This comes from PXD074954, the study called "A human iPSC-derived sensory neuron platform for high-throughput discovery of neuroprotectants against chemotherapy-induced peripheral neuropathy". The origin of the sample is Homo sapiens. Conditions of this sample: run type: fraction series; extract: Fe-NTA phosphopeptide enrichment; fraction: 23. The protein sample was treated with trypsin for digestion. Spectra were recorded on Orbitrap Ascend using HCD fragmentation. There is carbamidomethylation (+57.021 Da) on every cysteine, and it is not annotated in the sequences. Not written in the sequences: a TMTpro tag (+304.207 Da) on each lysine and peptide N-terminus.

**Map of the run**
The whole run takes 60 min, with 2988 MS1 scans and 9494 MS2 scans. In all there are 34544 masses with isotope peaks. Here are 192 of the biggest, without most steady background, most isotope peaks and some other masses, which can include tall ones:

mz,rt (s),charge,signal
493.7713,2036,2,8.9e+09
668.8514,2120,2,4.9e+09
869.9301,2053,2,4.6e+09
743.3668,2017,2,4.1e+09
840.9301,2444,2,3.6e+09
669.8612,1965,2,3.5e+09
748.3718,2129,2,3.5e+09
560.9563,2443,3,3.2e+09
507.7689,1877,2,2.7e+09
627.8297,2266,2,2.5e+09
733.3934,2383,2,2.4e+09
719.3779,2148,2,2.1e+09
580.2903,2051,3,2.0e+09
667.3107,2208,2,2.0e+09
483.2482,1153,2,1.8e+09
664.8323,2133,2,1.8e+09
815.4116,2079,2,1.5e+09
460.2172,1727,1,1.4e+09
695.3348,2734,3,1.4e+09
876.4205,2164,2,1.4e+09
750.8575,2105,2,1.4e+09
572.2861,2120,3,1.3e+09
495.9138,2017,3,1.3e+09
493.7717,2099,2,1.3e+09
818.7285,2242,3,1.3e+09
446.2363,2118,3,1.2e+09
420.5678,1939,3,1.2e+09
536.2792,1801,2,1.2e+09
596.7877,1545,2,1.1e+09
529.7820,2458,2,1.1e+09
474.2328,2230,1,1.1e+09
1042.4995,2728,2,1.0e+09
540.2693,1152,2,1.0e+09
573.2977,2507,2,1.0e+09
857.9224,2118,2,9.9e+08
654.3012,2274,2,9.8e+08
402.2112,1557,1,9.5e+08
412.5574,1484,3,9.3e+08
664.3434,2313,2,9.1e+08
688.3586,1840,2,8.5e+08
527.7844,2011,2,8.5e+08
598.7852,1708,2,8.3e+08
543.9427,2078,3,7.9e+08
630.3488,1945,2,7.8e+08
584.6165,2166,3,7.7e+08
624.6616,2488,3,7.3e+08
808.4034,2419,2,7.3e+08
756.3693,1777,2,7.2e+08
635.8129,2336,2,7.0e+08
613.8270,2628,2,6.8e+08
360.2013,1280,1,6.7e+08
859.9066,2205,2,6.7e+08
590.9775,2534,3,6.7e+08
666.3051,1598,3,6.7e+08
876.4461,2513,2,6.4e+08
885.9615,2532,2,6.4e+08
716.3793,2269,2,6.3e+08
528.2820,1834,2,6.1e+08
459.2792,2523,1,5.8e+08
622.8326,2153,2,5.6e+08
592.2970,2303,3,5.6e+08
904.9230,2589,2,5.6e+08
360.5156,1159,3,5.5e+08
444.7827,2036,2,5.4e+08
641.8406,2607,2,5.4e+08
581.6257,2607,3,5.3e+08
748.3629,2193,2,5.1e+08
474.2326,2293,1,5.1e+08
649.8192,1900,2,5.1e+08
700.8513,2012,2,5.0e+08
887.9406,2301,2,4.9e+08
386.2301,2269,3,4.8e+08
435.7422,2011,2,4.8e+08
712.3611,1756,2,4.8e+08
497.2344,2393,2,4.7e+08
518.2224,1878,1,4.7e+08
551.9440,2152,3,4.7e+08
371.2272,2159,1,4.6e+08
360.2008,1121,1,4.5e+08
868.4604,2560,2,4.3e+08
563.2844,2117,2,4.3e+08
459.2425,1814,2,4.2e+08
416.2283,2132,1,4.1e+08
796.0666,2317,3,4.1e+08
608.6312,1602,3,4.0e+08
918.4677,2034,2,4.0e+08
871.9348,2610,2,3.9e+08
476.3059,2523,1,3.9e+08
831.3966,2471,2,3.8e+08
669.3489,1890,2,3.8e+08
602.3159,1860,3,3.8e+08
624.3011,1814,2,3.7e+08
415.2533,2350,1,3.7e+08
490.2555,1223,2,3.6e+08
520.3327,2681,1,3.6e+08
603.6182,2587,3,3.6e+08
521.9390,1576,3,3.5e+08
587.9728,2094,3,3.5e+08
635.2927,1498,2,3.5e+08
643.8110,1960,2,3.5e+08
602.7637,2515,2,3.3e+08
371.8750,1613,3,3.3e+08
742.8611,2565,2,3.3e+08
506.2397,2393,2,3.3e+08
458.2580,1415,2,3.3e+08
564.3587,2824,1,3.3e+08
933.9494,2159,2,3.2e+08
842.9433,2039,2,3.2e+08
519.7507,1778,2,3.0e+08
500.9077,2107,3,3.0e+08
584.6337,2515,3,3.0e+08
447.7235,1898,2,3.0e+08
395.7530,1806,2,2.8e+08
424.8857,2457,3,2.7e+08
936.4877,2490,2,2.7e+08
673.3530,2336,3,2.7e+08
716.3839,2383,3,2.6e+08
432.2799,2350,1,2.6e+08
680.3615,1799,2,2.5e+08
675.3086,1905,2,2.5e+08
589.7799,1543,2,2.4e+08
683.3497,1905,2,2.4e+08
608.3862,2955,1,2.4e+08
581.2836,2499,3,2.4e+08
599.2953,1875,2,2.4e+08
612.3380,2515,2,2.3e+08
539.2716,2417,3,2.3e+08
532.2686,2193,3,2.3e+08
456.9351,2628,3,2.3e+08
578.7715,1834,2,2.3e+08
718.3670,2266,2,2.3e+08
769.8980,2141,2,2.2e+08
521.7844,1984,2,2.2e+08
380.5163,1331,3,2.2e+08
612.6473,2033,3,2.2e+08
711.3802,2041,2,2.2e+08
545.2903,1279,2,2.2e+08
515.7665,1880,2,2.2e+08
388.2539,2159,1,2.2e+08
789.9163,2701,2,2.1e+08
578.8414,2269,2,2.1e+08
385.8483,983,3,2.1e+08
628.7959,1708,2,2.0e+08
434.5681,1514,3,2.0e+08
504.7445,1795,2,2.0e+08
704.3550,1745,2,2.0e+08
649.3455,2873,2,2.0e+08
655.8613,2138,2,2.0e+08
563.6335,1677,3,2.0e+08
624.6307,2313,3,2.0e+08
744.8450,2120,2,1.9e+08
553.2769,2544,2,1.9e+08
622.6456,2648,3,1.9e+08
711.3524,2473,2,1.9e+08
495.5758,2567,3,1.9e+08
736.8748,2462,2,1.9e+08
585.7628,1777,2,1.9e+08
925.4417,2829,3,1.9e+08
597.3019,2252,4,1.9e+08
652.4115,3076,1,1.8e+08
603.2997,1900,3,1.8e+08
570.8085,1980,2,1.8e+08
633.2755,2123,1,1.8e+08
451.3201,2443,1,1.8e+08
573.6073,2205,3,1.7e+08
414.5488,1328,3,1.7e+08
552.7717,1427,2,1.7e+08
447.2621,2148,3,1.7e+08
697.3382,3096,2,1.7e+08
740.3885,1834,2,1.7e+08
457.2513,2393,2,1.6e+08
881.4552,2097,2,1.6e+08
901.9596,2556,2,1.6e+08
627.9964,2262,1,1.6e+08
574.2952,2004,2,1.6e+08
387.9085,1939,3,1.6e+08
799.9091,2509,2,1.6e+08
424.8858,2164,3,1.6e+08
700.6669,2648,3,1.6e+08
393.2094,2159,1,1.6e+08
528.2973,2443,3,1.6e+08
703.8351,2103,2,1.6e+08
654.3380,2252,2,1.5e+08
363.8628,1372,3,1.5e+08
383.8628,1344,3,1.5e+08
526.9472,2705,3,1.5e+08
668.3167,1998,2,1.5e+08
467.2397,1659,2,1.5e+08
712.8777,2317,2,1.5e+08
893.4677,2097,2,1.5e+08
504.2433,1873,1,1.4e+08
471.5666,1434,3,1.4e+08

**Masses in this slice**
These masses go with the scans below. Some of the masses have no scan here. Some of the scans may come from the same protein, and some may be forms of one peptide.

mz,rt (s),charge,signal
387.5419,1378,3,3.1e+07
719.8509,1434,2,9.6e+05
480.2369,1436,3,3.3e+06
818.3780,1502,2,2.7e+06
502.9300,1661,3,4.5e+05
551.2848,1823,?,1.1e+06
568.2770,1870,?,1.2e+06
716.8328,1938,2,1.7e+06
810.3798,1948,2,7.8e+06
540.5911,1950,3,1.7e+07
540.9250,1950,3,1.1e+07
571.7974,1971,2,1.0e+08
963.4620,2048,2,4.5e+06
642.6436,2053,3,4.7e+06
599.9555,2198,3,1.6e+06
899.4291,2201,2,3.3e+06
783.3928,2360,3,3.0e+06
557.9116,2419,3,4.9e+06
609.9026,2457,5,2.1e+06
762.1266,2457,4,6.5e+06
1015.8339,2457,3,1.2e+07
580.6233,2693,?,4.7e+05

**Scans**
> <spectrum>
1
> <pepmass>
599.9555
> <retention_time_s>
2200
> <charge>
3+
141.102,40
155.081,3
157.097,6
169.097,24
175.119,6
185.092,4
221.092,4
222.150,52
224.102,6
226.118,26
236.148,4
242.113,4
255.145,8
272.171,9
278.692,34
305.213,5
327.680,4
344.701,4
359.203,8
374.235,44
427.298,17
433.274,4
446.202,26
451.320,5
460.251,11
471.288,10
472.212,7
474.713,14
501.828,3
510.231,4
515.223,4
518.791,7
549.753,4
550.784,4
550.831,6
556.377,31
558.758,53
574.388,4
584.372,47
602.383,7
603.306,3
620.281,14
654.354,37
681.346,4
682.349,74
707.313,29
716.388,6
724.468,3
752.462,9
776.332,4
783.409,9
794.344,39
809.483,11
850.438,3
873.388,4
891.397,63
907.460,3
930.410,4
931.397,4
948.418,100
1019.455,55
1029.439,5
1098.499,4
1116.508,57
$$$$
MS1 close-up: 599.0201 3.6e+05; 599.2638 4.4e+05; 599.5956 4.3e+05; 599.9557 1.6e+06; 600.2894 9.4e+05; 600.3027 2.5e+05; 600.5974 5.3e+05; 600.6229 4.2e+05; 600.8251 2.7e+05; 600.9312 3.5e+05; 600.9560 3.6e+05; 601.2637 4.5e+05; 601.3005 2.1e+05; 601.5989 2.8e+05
Fragment assignments:
ion	m/z
y1 +R	175.12
y2 +P	272.17
y3 +S	359.20
y4 +T	460.25
y5 +C	620.28
y6 +S	707.31
y7 +S	794.34
y8 +P	891.40
y8 2+	446.20
y9 +G	948.42
y9 2+	474.71
y10 +A	1019.46
y10 2+	510.23
y11 +P	1116.51
y11 2+	558.76
b1 +S[+79.9663]	472.21
b3 +PL	682.35
b5 +PA	850.44
b6 +G	907.46
y2-NH3	255.15
y7-H2O	776.33
y8-H2O	873.39
y9-H2O	930.41
y9-NH3	931.40
y11-H2O	1098.50
y11-H2O 2+	549.75
b2-H3PO4	471.29
b3-H3PO4	584.37
b5-H3PO4	752.46
b6-H3PO4	809.48
a3	654.35
internal PA-CO	141.10
internal GP	155.08
internal PS-CO	157.10
internal PA	169.10
internal PS	185.09
internal GPS-H2O	224.10
internal PAG	226.12
internal GPS	242.11
cleaved tag	305.21
Top candidate: S[+79.9663]PLPAGPSSCTSPR
Probability correct: 99%
Competing matches: -
From: Isoform 2 of Synaptopodin (SYNPO, Q8N3V7-2)

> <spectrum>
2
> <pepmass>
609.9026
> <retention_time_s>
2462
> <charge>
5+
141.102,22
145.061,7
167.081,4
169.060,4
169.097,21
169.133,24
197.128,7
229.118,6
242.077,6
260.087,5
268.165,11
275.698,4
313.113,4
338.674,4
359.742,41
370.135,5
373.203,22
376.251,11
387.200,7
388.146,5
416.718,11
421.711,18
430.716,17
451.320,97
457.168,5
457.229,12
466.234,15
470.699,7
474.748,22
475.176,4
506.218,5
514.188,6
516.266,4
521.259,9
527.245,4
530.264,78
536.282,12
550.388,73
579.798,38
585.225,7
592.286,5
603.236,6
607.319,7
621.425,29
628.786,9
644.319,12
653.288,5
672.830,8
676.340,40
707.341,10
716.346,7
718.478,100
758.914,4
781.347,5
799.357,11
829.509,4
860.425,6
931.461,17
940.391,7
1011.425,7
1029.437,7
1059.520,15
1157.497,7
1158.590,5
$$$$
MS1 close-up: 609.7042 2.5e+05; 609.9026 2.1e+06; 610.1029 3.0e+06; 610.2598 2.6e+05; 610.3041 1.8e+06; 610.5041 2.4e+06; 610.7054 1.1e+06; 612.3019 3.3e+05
Fragment assignments:
ion	m/z
y1 +K	451.32
y2 +V	550.39
y2 2+	275.70
y3 +A	621.43
y4 +P	718.48
y4 2+	359.74
y13 2+	758.91
b1 +A	376.25
b2 +C	536.28
b3 +A	607.32
b7	1029.44
b8 +Q	1157.50
y5-NH3	829.51
b4-H3PO4	676.34
b6-H3PO4	860.43
b6-H2O	940.39
b7-H3PO4	931.46
b7-H2O	1011.43
b8-H3PO4	1059.52
b9-H3PO4	1158.59
internal PA-CO	141.10
internal GS	145.06
internal PA	169.10
internal PV-CO	169.13
internal PV	197.13
internal VE	229.12
internal GSD-H2O	242.08
internal GSD	260.09
internal PVA	268.17
internal DGSQ	388.15
internal PVAGSD	527.25
Top candidate: ACAS[+79.9663]PSAQVEGSPVAGSDGSQPAVK
Probability correct: 99%
Competing matches: -
From: Leucine-rich repeat and WD repeat-containing protein 1 (LRWD1, Q9UFC0)

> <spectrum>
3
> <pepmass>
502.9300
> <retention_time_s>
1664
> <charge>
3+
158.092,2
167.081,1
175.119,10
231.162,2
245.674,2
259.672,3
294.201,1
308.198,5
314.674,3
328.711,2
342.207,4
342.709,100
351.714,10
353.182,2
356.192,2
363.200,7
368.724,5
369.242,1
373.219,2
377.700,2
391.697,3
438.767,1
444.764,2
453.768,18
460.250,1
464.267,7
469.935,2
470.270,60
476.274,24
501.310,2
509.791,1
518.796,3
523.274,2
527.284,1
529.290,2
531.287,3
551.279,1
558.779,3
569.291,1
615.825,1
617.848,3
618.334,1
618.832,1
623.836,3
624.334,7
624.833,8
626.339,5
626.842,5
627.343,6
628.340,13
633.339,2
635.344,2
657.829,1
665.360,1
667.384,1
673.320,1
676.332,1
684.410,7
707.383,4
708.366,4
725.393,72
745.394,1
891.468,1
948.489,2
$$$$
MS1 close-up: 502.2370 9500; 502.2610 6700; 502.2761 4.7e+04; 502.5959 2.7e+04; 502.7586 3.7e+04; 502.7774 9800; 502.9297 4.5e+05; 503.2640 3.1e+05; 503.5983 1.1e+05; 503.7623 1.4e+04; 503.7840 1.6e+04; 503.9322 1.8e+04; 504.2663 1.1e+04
Fragment assignments:
ion	m/z
y1 +R	175.12
y3 +PT	373.22
y4 +S	460.25
y5 +A	531.29
y6 +P	628.34
y6 2+	314.67
y7 +P	725.39
y7 2+	363.20
b1 2+ +R	231.16
b2 2+ +G	259.67
b3 2+ +P	308.20
b4 2+ +S[+79.9663]	391.70
y1-NH3	158.09
y3-NH3	356.19
y7-H2O	707.38
y7-NH3	708.37
y9-H3PO4	891.47
y10-H3PO4	948.49
b2-NH3	501.31
b4-H3PO4	684.41
b4-H3PO4 2+	342.71
b8-H3PO4 2+	518.80
b8-H2O 2+	558.78
b10-H3PO4 2+	617.85
b10-H2O 2+	657.83
p-H3PO4 3+	470.27
internal PPAS	353.18
internal PPASPT	551.28
Top candidate: RGPS[+79.9663]PPASPTR
Probability correct: 99%
Competing matches: -
From: Serine/threonine-protein kinase N3 (PKN3, Q6P5Z2)

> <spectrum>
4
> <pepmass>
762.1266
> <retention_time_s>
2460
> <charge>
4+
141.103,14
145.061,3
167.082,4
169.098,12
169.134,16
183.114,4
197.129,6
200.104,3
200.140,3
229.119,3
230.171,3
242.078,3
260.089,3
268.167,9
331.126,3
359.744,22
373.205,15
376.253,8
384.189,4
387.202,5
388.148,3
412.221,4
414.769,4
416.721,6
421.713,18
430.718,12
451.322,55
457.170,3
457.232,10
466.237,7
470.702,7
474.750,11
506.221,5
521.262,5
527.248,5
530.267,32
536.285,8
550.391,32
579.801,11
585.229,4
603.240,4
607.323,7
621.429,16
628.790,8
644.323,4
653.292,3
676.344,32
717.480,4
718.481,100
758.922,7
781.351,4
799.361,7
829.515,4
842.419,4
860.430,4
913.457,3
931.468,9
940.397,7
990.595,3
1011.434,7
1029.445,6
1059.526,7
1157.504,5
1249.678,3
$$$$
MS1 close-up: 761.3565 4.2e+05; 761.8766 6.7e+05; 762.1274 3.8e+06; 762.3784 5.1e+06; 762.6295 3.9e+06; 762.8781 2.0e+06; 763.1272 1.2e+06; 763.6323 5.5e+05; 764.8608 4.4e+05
The same neutral mass as scan 2, in a different charge state and at about the same time. The peaks in common include that scan's b7, b8, y1, y2, y3, y4, y4 2+ and y13 2+.
Fragment assignments:
ion	m/z
y1 +K	451.32
y2 +V	550.39
y3 +A	621.43
y4 +P	718.48
y4 2+	359.74
y7 +GSQ	990.60
y10 +GSD	1249.68
y13 2+ +PVA	758.92
b1 +A	376.25
b2 +C	536.29
b3 +A	607.32
b7	1029.45
b8 +Q	1157.50
y5-NH3	829.52
b4-H3PO4	676.34
b6-H3PO4	860.43
b6-H2O	940.40
b7-H3PO4	931.47
b7-H2O	1011.43
b8-H3PO4	1059.53
internal PA-CO	141.10
internal GS	145.06
internal PA	169.10
internal PV-CO	169.13
internal PV	197.13
internal AQ	200.10
internal VE	229.12
internal GSD-H2O	242.08
internal GSD	260.09
internal PVA	268.17
internal AGSD	331.13
internal PSAQ	384.19
internal DGSQ	388.15
internal PVAGS	412.22
internal PVAGSD	527.25
Top candidate: ACAS[+79.9663]PSAQVEGSPVAGSDGSQPAVK
Probability correct: 99%
Competing matches: -
From: Leucine-rich repeat and WD repeat-containing protein 1 (LRWD1, Q9UFC0)

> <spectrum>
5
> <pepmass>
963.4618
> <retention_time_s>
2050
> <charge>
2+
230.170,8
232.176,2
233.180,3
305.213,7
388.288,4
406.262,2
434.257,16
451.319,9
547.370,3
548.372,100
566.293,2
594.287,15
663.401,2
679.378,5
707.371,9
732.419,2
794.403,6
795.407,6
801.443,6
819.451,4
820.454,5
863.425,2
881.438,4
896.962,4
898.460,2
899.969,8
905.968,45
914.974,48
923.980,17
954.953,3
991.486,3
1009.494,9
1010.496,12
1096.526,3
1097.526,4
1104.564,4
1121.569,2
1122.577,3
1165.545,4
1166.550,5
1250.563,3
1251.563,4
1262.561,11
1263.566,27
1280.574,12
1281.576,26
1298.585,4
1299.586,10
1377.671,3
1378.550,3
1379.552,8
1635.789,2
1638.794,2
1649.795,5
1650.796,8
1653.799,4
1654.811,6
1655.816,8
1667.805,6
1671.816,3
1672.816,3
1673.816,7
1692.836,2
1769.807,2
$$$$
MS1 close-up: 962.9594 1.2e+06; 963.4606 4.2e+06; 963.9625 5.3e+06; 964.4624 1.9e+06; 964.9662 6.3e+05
Fragment assignments:
ion	m/z
y1 +K	451.32
y2 +P	548.37
y3 +D	663.40
b1 +E	434.26
b2 +C	594.29
b3 +I	707.37
b4 +S	794.40
b5 +S	881.44
b6 +Q	1009.49
b7 +S	1096.53
b9 +S[+79.9663]D	1378.55
y4-H3PO4	732.42
y5-H3PO4	819.45
y8-H3PO4	1121.57
b5-H2O	863.43
b6-H2O	991.49
b8-H3PO4	1165.55
b9-H3PO4	1280.57
a1	406.26
a2	566.29
a3	679.38
p-NH3 2+	954.95
cleaved tag	305.21
b4 isotope	795.41
b6 isotope	1010.50
b7 isotope	1097.53
b8-H3PO4 isotope	1166.55
Top candidate: ECISSQSS[+79.9663]DPK
Probability correct: 95%
Competing matches: -
From: Transcription factor IIIB 90 kDa subunit (BRF1, Q92994)

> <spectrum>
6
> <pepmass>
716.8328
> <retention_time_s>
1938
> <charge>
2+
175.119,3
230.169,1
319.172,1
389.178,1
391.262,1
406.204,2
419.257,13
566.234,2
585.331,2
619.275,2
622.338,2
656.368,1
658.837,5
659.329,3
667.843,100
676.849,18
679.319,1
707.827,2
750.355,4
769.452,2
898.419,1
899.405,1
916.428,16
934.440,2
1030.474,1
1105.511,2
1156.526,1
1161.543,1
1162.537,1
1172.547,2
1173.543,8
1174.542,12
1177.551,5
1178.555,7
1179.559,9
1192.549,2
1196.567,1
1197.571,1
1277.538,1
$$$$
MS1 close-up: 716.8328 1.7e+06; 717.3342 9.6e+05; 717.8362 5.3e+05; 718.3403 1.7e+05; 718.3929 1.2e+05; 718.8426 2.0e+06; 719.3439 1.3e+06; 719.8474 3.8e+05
Fragment assignments:
ion	m/z
y1 +R	175.12
y3 +GS	319.17
y4 +S	406.20
y5 +C	566.23
y6 +L	679.32
y7 +A	750.36
b1 +N	419.26
y4-NH3	389.18
y9-H3PO4	916.43
b3-H3PO4	585.33
b4-H3PO4	656.37
b5-H3PO4	769.45
a1	391.26
p-H3PO4 2+	667.84
p-H2O 2+	707.83
Top candidate: NPS[+79.9663]ALCSGSR
Probability correct: 99%
Competing matches: -
From: Isoform 3 of Protein tweety homolog 1 (TTYH1, Q9H313-3)

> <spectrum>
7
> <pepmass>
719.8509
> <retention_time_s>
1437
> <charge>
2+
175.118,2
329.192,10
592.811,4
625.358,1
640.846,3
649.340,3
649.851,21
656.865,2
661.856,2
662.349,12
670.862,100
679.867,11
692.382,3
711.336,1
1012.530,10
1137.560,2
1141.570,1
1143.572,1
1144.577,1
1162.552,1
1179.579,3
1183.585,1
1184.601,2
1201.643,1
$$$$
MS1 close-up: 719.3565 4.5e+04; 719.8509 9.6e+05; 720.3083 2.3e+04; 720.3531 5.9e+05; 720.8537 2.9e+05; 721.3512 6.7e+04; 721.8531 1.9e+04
Fragment assignments:
ion	m/z
y1 +R	175.12
y3 +PG	329.19
b3 +ACR	692.38
y7-H3PO4	649.34
b7-H3PO4	1012.53
p-H3PO4 2+	670.86
p-NH3 2+	711.34
Top candidate: ACRPPGS[+79.9663]PGR
Probability correct: 90%
Competing matches: -
From: Protein phosphatase 1 regulatory subunit 3D (PPP1R3D, O95685)

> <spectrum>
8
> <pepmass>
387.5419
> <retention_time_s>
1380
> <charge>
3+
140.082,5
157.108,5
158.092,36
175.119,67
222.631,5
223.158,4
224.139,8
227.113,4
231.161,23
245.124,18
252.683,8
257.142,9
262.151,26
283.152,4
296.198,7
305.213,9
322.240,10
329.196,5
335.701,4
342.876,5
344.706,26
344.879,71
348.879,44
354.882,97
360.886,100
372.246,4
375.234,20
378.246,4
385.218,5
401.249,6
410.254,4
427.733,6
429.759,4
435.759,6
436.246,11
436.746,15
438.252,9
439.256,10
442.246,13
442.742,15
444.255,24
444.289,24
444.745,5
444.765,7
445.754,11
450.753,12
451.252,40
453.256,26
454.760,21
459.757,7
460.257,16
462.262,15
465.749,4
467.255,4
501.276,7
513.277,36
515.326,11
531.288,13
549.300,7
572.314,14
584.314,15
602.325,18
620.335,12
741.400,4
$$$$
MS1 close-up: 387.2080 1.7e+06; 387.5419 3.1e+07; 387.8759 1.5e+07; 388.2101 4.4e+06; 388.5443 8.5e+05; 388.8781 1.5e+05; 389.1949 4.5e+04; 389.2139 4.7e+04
Fragment assignments:
ion	m/z
y1 +R	175.12
y2 +S	262.15
y3 +L	375.23
b1 2+ +R	231.16
y1-H2O	157.11
y1-NH3	158.09
y2-NH3	245.12
y4-H3PO4	444.26
y4-H3PO4 2+	222.63
y5-H3PO4	531.29
y6-H3PO4	602.33
b2-NH3	515.33
b4-H3PO4 2+	344.71
b5-H3PO4 2+	401.25
b6-H3PO4 2+	444.77
p-H3PO4 3+	354.88
cleaved tag	305.21
Top candidate: RASS[+79.9663]LSR
Probability correct: 65%
Competing matches: RAS[+79.9663]SLSR 30%
From: Pleckstrin homology domain-containing family O member 1 (PLEKHO1, Q53GL0) (or a close relative)

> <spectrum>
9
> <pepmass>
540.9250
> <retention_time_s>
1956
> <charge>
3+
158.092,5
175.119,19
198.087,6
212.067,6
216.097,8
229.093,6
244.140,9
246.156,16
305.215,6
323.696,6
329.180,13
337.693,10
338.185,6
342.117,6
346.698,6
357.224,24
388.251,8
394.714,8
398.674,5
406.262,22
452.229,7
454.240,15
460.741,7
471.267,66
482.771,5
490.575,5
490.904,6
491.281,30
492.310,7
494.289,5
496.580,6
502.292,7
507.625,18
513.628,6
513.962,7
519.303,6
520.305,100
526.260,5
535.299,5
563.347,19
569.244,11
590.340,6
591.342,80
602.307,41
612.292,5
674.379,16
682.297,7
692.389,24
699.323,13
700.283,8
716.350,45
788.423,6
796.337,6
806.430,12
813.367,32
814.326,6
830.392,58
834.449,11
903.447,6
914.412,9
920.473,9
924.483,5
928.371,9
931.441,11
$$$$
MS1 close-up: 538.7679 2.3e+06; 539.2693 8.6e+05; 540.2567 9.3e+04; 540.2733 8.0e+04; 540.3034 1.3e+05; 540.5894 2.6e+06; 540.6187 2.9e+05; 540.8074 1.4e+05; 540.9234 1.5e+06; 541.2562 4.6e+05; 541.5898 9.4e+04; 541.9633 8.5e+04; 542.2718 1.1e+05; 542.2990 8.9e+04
Fragment assignments:
ion	m/z
y1 +R	175.12
y2 +S[+79.9663]	342.12
y4 +NL	569.24
y5 +M	700.28
y6 +N	814.33
y7 +N	928.37
b1 +T	406.26
b2 +N	520.31
b3 +A	591.34
b4 +T	692.39
b5 +N	806.43
b6 +N	920.47
y1-NH3	158.09
y2-H3PO4	244.14
y3-H3PO4	357.22
y4-H3PO4	471.27
y5-H3PO4	602.31
y6-H3PO4	716.35
y7-H3PO4	830.39
y8-H3PO4	931.44
b2-H2O	502.29
b4-H2O	674.38
b5-H2O	788.42
b6-NH3	903.45
a2	492.31
a3	563.35
internal TN-H2O	198.09
internal TN	216.10
internal NN	229.09
cleaved tag	305.22
Top candidate: TNATNNMNLS[+79.9663]R at M+1
Probability correct: 99%
Competing matches: -
From: E3 ubiquitin-protein ligase HECTD1 (HECTD1, Q9ULT8)

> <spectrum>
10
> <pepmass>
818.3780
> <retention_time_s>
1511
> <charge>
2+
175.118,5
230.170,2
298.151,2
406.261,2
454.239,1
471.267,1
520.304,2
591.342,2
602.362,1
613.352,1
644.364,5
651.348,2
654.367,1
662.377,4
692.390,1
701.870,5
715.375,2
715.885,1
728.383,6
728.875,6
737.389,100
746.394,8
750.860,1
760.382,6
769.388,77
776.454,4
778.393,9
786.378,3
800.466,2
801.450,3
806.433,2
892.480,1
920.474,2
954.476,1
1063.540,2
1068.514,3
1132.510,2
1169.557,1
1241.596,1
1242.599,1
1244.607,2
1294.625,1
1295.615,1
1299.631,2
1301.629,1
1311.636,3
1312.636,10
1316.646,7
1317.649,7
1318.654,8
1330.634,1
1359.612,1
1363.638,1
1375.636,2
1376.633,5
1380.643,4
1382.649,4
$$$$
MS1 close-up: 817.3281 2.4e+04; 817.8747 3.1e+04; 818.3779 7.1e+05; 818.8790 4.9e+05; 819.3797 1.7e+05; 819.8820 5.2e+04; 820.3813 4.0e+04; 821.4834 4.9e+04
Fragment assignments:
ion	m/z
y1 +R	175.12
b1 +T	406.26
b2 +N	520.30
b3 +A	591.34
b4 +T	692.39
b5 +N	806.43
b6 +N	920.47
b9 +M[+15.9949]NL	1294.63
y4-H3PO4	471.27
y10-H3PO4	1132.51
a6	892.48
p-H3PO4 2+	769.39
p-CH4SO 2+	786.38
Top candidate: TNATNNM[+15.9949]NLS[+79.9663]R
Probability correct: 99%
Competing matches: -
From: E3 ubiquitin-protein ligase HECTD1 (HECTD1, Q9ULT8)

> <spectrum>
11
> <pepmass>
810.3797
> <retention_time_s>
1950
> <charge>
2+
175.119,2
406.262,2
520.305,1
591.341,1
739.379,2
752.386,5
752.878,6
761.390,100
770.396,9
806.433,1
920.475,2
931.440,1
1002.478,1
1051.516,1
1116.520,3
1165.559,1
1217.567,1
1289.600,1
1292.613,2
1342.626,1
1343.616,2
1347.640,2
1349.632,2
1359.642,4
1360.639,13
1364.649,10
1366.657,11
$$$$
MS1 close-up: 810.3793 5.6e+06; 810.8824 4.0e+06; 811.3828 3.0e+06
Compared with scan 10, this peptide measures about 16.00 Da lighter. Shared peaks include scan 10's b1, b2, b3, b5, b6 and y1.
Fragment assignments:
ion	m/z
y1 +R	175.12
b1 +T	406.26
b2 +N	520.31
b3 +A	591.34
b5 +TN	806.43
b6 +N	920.48
b7 +M	1051.52
b8 +N	1165.56
y8-H3PO4	931.44
y9-H3PO4	1002.48
y10-H3PO4	1116.52
p-H3PO4 2+	761.39
Top candidate: TNATNNMNLS[+79.9663]R
Probability correct: 99%
Competing matches: -
From: E3 ubiquitin-protein ligase HECTD1 (HECTD1, Q9ULT8)

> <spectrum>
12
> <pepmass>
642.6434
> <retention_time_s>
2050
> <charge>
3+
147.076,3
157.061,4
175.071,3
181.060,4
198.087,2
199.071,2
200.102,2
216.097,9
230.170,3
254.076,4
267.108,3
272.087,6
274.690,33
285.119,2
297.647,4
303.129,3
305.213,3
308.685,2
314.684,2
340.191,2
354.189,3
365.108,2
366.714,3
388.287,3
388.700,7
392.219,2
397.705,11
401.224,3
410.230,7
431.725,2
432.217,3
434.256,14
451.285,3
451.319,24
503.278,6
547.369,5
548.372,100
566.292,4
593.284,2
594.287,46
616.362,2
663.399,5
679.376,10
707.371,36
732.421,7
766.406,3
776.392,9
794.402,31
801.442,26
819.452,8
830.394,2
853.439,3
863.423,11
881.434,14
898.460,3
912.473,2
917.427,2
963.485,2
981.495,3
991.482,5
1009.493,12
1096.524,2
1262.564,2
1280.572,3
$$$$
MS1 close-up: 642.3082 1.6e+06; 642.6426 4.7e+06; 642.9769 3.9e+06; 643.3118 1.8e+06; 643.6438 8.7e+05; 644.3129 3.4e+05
Same neutral mass as scan 5, at another charge and at about the same time. Recurring here: that scan's b3, b4, b5, b6, b7, y1, y2 and y3.
Fragment assignments:
ion	m/z
y1 +K	451.32
y2 +P	548.37
y2 2+	274.69
y3 +D	663.40
y4 +S[+79.9663]	830.39
y5 +S	917.43
b1 +E	434.26
b2 +C	594.29
b3 +I	707.37
b4 +S	794.40
b5 +S	881.43
b6 +Q	1009.49
b7 +S	1096.52
y4-H3PO4	732.42
y4-H3PO4 2+	366.71
y5-H3PO4	819.45
y5-H3PO4 2+	410.23
b4-H2O	776.39
b5-H2O	863.42
b6-H2O	991.48
b9-H3PO4	1280.57
a2	566.29
a3	679.38
a4	766.41
a5	853.44
a6	981.50
internal SS-CO	147.08
internal SS-H2O	157.06
internal SS	175.07
internal SQ-H2O	198.09
internal SQ	216.10
internal SSQ-H2O	285.12
internal SSQ	303.13
cleaved tag	305.21
Top candidate: ECISSQSS[+79.9663]DPK
Probability correct: 99%
Competing matches: -
From: Transcription factor IIIB 90 kDa subunit (BRF1, Q92994)

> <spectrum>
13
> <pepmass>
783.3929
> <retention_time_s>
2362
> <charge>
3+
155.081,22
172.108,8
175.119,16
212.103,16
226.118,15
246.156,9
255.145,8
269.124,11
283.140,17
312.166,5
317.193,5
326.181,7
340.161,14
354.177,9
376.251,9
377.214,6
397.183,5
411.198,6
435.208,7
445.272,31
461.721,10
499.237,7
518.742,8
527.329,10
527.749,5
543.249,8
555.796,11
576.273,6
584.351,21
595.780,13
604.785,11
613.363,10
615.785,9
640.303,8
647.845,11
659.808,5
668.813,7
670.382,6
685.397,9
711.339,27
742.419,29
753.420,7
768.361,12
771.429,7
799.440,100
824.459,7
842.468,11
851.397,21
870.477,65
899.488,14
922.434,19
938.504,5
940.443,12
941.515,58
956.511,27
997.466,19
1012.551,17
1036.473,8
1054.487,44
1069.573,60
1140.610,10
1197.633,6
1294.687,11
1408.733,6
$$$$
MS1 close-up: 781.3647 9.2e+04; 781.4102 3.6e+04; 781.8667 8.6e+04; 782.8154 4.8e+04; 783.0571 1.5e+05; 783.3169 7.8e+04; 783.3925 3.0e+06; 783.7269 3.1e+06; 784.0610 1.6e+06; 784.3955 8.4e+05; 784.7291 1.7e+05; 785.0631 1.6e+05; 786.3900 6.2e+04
Fragment assignments:
ion	m/z
y1 +R	175.12
y2 +A	246.16
y3 +A	317.19
y5 +PL	527.33
y6 +G	584.35
y7 +T	685.40
y8 +G	742.42
y9 +G	799.44
y10 +A	870.48
y11 +A	941.52
y12 +A	1012.55
y13 +G	1069.57
y14 +A	1140.61
y15 +G	1197.63
y16 +P	1294.69
y16 2+	647.85
y18 +GG	1408.73
b1 +A	376.25
b2 +S[+79.9663]	543.25
b3 +P	640.30
b4 +A	711.34
b5 +G	768.36
b7 +TA	940.44
b8 +G	997.47
b9 +G	1054.49
b2-H3PO4	445.27
b4-H3PO4	613.36
b5-H3PO4	670.38
b6-H3PO4	771.43
b6-H2O	851.40
b7-H3PO4	842.47
b7-H2O	922.43
b8-H3PO4	899.49
b9-H3PO4	956.51
b9-H2O	1036.47
internal GP	155.08
internal GGP	212.10
internal PAG	226.12
internal GGPG	269.12
internal AGGP	283.14
internal PGAGA	354.18
Top candidate: AS[+79.9663]PAGTAGGPGAGAAAGGTGPLAAR
Probability correct: 99%
Competing matches: -
From: Transcription initiation factor TFIID subunit 10 (TAF10, Q12962)

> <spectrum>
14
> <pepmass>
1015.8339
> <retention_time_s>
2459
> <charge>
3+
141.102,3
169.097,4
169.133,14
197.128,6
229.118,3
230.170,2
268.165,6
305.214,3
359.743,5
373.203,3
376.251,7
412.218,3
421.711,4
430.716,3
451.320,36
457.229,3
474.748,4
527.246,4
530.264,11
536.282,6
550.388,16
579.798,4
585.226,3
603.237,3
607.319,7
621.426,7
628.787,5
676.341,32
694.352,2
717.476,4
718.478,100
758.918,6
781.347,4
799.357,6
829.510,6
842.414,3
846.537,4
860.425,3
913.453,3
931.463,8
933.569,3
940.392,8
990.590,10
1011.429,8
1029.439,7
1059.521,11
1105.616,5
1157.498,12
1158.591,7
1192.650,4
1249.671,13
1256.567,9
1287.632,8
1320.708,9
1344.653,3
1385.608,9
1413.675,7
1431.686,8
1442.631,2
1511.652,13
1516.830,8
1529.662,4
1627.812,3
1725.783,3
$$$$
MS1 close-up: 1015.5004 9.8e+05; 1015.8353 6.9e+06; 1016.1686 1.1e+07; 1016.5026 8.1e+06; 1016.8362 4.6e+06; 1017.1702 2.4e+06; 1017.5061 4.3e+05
The same neutral mass as scan 4, in a different charge state and at about the same time. The peaks in common include that scan's y1, y2, y3, y4, y4 2+, y7, y10 and y13 2+.
Fragment assignments:
ion	m/z
y1 +K	451.32
y2 +V	550.39
y3 +A	621.43
y4 +P	718.48
y4 2+	359.74
y5 +Q	846.54
y6 +S	933.57
y7 +G	990.59
y8 +D	1105.62
y9 +S	1192.65
y10 +G	1249.67
y11 +A	1320.71
y13 +PV	1516.83
y13 2+	758.92
b1 +A	376.25
b2 +C	536.28
b3 +A	607.32
b7	1029.44
b8 +Q	1157.50
b9 +V	1256.57
b10 +E	1385.61
b11 +G	1442.63
b12 +S	1529.66
b14 +PV	1725.78
y5-NH3	829.51
b4-H3PO4	676.34
b6-H3PO4	860.43
b6-H2O	940.39
b7-H3PO4	931.46
b7-H2O	1011.43
b8-H3PO4	1059.52
b9-H3PO4	1158.59
b10-H3PO4	1287.63
b11-H3PO4	1344.65
b12-H3PO4	1431.69
b12-H2O	1511.65
b14-H3PO4	1627.81
internal PA-CO	141.10
internal PA	169.10
internal PV-CO	169.13
internal PV	197.13
internal VE	229.12
internal PVA	268.17
internal PVAGS	412.22
internal PVAGSD	527.25
cleaved tag	305.21
Top candidate: ACAS[+79.9663]PSAQVEGSPVAGSDGSQPAVK
Probability correct: 95%
Competing matches: -
From: Leucine-rich repeat and WD repeat-containing protein 1 (LRWD1, Q9UFC0)

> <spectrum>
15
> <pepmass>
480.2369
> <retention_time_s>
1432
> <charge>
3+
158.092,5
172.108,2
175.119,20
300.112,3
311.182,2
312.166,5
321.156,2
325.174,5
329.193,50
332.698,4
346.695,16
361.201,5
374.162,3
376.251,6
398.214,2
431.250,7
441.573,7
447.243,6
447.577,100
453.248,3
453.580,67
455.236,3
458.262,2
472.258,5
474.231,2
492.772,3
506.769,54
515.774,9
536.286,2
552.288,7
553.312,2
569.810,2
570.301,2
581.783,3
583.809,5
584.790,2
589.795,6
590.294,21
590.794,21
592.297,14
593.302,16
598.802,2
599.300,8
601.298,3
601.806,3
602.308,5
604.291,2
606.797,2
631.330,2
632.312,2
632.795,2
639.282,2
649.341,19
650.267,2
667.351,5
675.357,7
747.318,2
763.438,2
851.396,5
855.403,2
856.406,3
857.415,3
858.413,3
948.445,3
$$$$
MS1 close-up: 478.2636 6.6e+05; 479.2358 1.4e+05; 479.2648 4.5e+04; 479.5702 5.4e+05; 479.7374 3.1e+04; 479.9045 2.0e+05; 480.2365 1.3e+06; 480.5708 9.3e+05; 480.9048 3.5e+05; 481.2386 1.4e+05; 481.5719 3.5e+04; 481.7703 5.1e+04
Fragment assignments:
ion	m/z
y1 +R	175.12
y3 +PG	329.19
y6 +PGS[+79.9663]	650.27
y7 +P	747.32
y7 2+	374.16
b1 +A	376.25
b2 +C	536.29
b3 2+ +R	346.70
b6 2+ +PPG	472.26
b9 2+ +S[+79.9663]PG	632.80
y1-NH3	158.09
y3-H2O	311.18
y3-NH3	312.17
y4-H3PO4	398.21
y5-H3PO4	455.24
y6-H3PO4	552.29
y7-H3PO4	649.34
y7-H3PO4 2+	325.17
b3-NH3	675.36
b7-H3PO4 2+	506.77
b9-H3PO4 2+	583.81
p-H3PO4 3+	447.58
p-H2O 3+	474.23
Top candidate: ACRPPGS[+79.9663]PGR
Probability correct: 99%
Competing matches: -
From: Protein phosphatase 1 regulatory subunit 3D (PPP1R3D, O95685)

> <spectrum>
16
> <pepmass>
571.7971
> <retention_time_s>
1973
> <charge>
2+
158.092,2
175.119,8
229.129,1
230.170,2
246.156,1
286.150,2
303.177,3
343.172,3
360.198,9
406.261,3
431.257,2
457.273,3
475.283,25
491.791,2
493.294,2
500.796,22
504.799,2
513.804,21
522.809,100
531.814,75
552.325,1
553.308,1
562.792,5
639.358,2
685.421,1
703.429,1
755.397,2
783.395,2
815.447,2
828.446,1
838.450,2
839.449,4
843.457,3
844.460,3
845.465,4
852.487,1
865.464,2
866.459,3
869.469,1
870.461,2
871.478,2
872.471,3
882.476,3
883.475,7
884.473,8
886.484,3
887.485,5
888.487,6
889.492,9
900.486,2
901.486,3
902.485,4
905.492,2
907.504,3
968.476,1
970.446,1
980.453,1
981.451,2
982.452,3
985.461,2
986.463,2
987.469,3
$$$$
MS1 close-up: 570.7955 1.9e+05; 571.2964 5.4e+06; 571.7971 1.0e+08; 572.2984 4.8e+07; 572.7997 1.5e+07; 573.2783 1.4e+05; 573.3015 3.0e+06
Fragment assignments:
ion	m/z
y1 +R	175.12
y2 +A	246.16
y3 +G	303.18
y4 +G	360.20
b1 +T	406.26
b4 +S[+79.9663]PL	783.40
b7 +GGA	968.48
y1-NH3	158.09
y2-NH3	229.13
y3-NH3	286.15
y4-NH3	343.17
y6-NH3	553.31
y7-H3PO4	639.36
b2-H3PO4	475.28
b4-H3PO4	685.42
a4	755.40
p-H3PO4 2+	522.81
p-H2O 2+	562.79
Top candidate: TS[+79.9663]PLGGAR
Probability correct: 99%
Competing matches: -
From: Proline-rich basic protein 1 (PROB1, E7EW31)

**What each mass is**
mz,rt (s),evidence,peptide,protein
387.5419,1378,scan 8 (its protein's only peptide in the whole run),RASS[+79.9663]LSR (site uncertain),PLEKHO1 (or a close relative) (rests on one peptide)
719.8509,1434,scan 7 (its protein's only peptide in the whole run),ACRPPGS[+79.9663]PGR,PPP1R3D (rests on one peptide)
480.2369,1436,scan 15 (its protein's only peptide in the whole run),ACRPPGS[+79.9663]PGR,PPP1R3D (rests on one peptide)
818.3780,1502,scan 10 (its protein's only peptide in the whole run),TNATNNM[+15.9949]NLS[+79.9663]R,HECTD1 (rests on one peptide)
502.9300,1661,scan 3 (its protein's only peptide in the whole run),RGPS[+79.9663]PPASPTR,PKN3 (rests on one peptide)
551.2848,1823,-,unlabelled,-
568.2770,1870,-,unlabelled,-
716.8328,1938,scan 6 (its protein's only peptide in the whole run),NPS[+79.9663]ALCSGSR,TTYH1 (rests on one peptide)
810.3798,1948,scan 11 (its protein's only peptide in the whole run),TNATNNMNLS[+79.9663]R,HECTD1 (rests on one peptide)
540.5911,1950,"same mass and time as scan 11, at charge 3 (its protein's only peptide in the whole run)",TNATNNMNLS[+79.9663]R,HECTD1 (rests on one peptide)
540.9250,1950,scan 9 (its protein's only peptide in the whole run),TNATNNMNLS[+79.9663]R at M+1,HECTD1 (rests on one peptide)
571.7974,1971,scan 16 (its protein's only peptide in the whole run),TS[+79.9663]PLGGAR,PROB1 (rests on one peptide)
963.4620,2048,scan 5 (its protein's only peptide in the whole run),ECISSQSS[+79.9663]DPK,BRF1 (rests on one peptide)
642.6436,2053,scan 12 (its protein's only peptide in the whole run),ECISSQSS[+79.9663]DPK,BRF1 (rests on one peptide)
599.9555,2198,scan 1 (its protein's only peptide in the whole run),S[+79.9663]PLPAGPSSCTSPR,SYNPO (rests on one peptide)
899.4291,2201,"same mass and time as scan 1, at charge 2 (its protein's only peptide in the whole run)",S[+79.9663]PLPAGPSSCTSPR,SYNPO (rests on one peptide)
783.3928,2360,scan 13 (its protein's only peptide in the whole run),AS[+79.9663]PAGTAGGPGAGAAAGGTGPLAAR,TAF10 (rests on one peptide)
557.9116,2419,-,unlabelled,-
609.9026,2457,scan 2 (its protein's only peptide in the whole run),ACAS[+79.9663]PSAQVEGSPVAGSDGSQPAVK,LRWD1 (rests on one peptide)
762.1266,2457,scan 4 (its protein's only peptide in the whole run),ACAS[+79.9663]PSAQVEGSPVAGSDGSQPAVK,LRWD1 (rests on one peptide)
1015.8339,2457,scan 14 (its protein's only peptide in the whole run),ACAS[+79.9663]PSAQVEGSPVAGSDGSQPAVK,LRWD1 (rests on one peptide)
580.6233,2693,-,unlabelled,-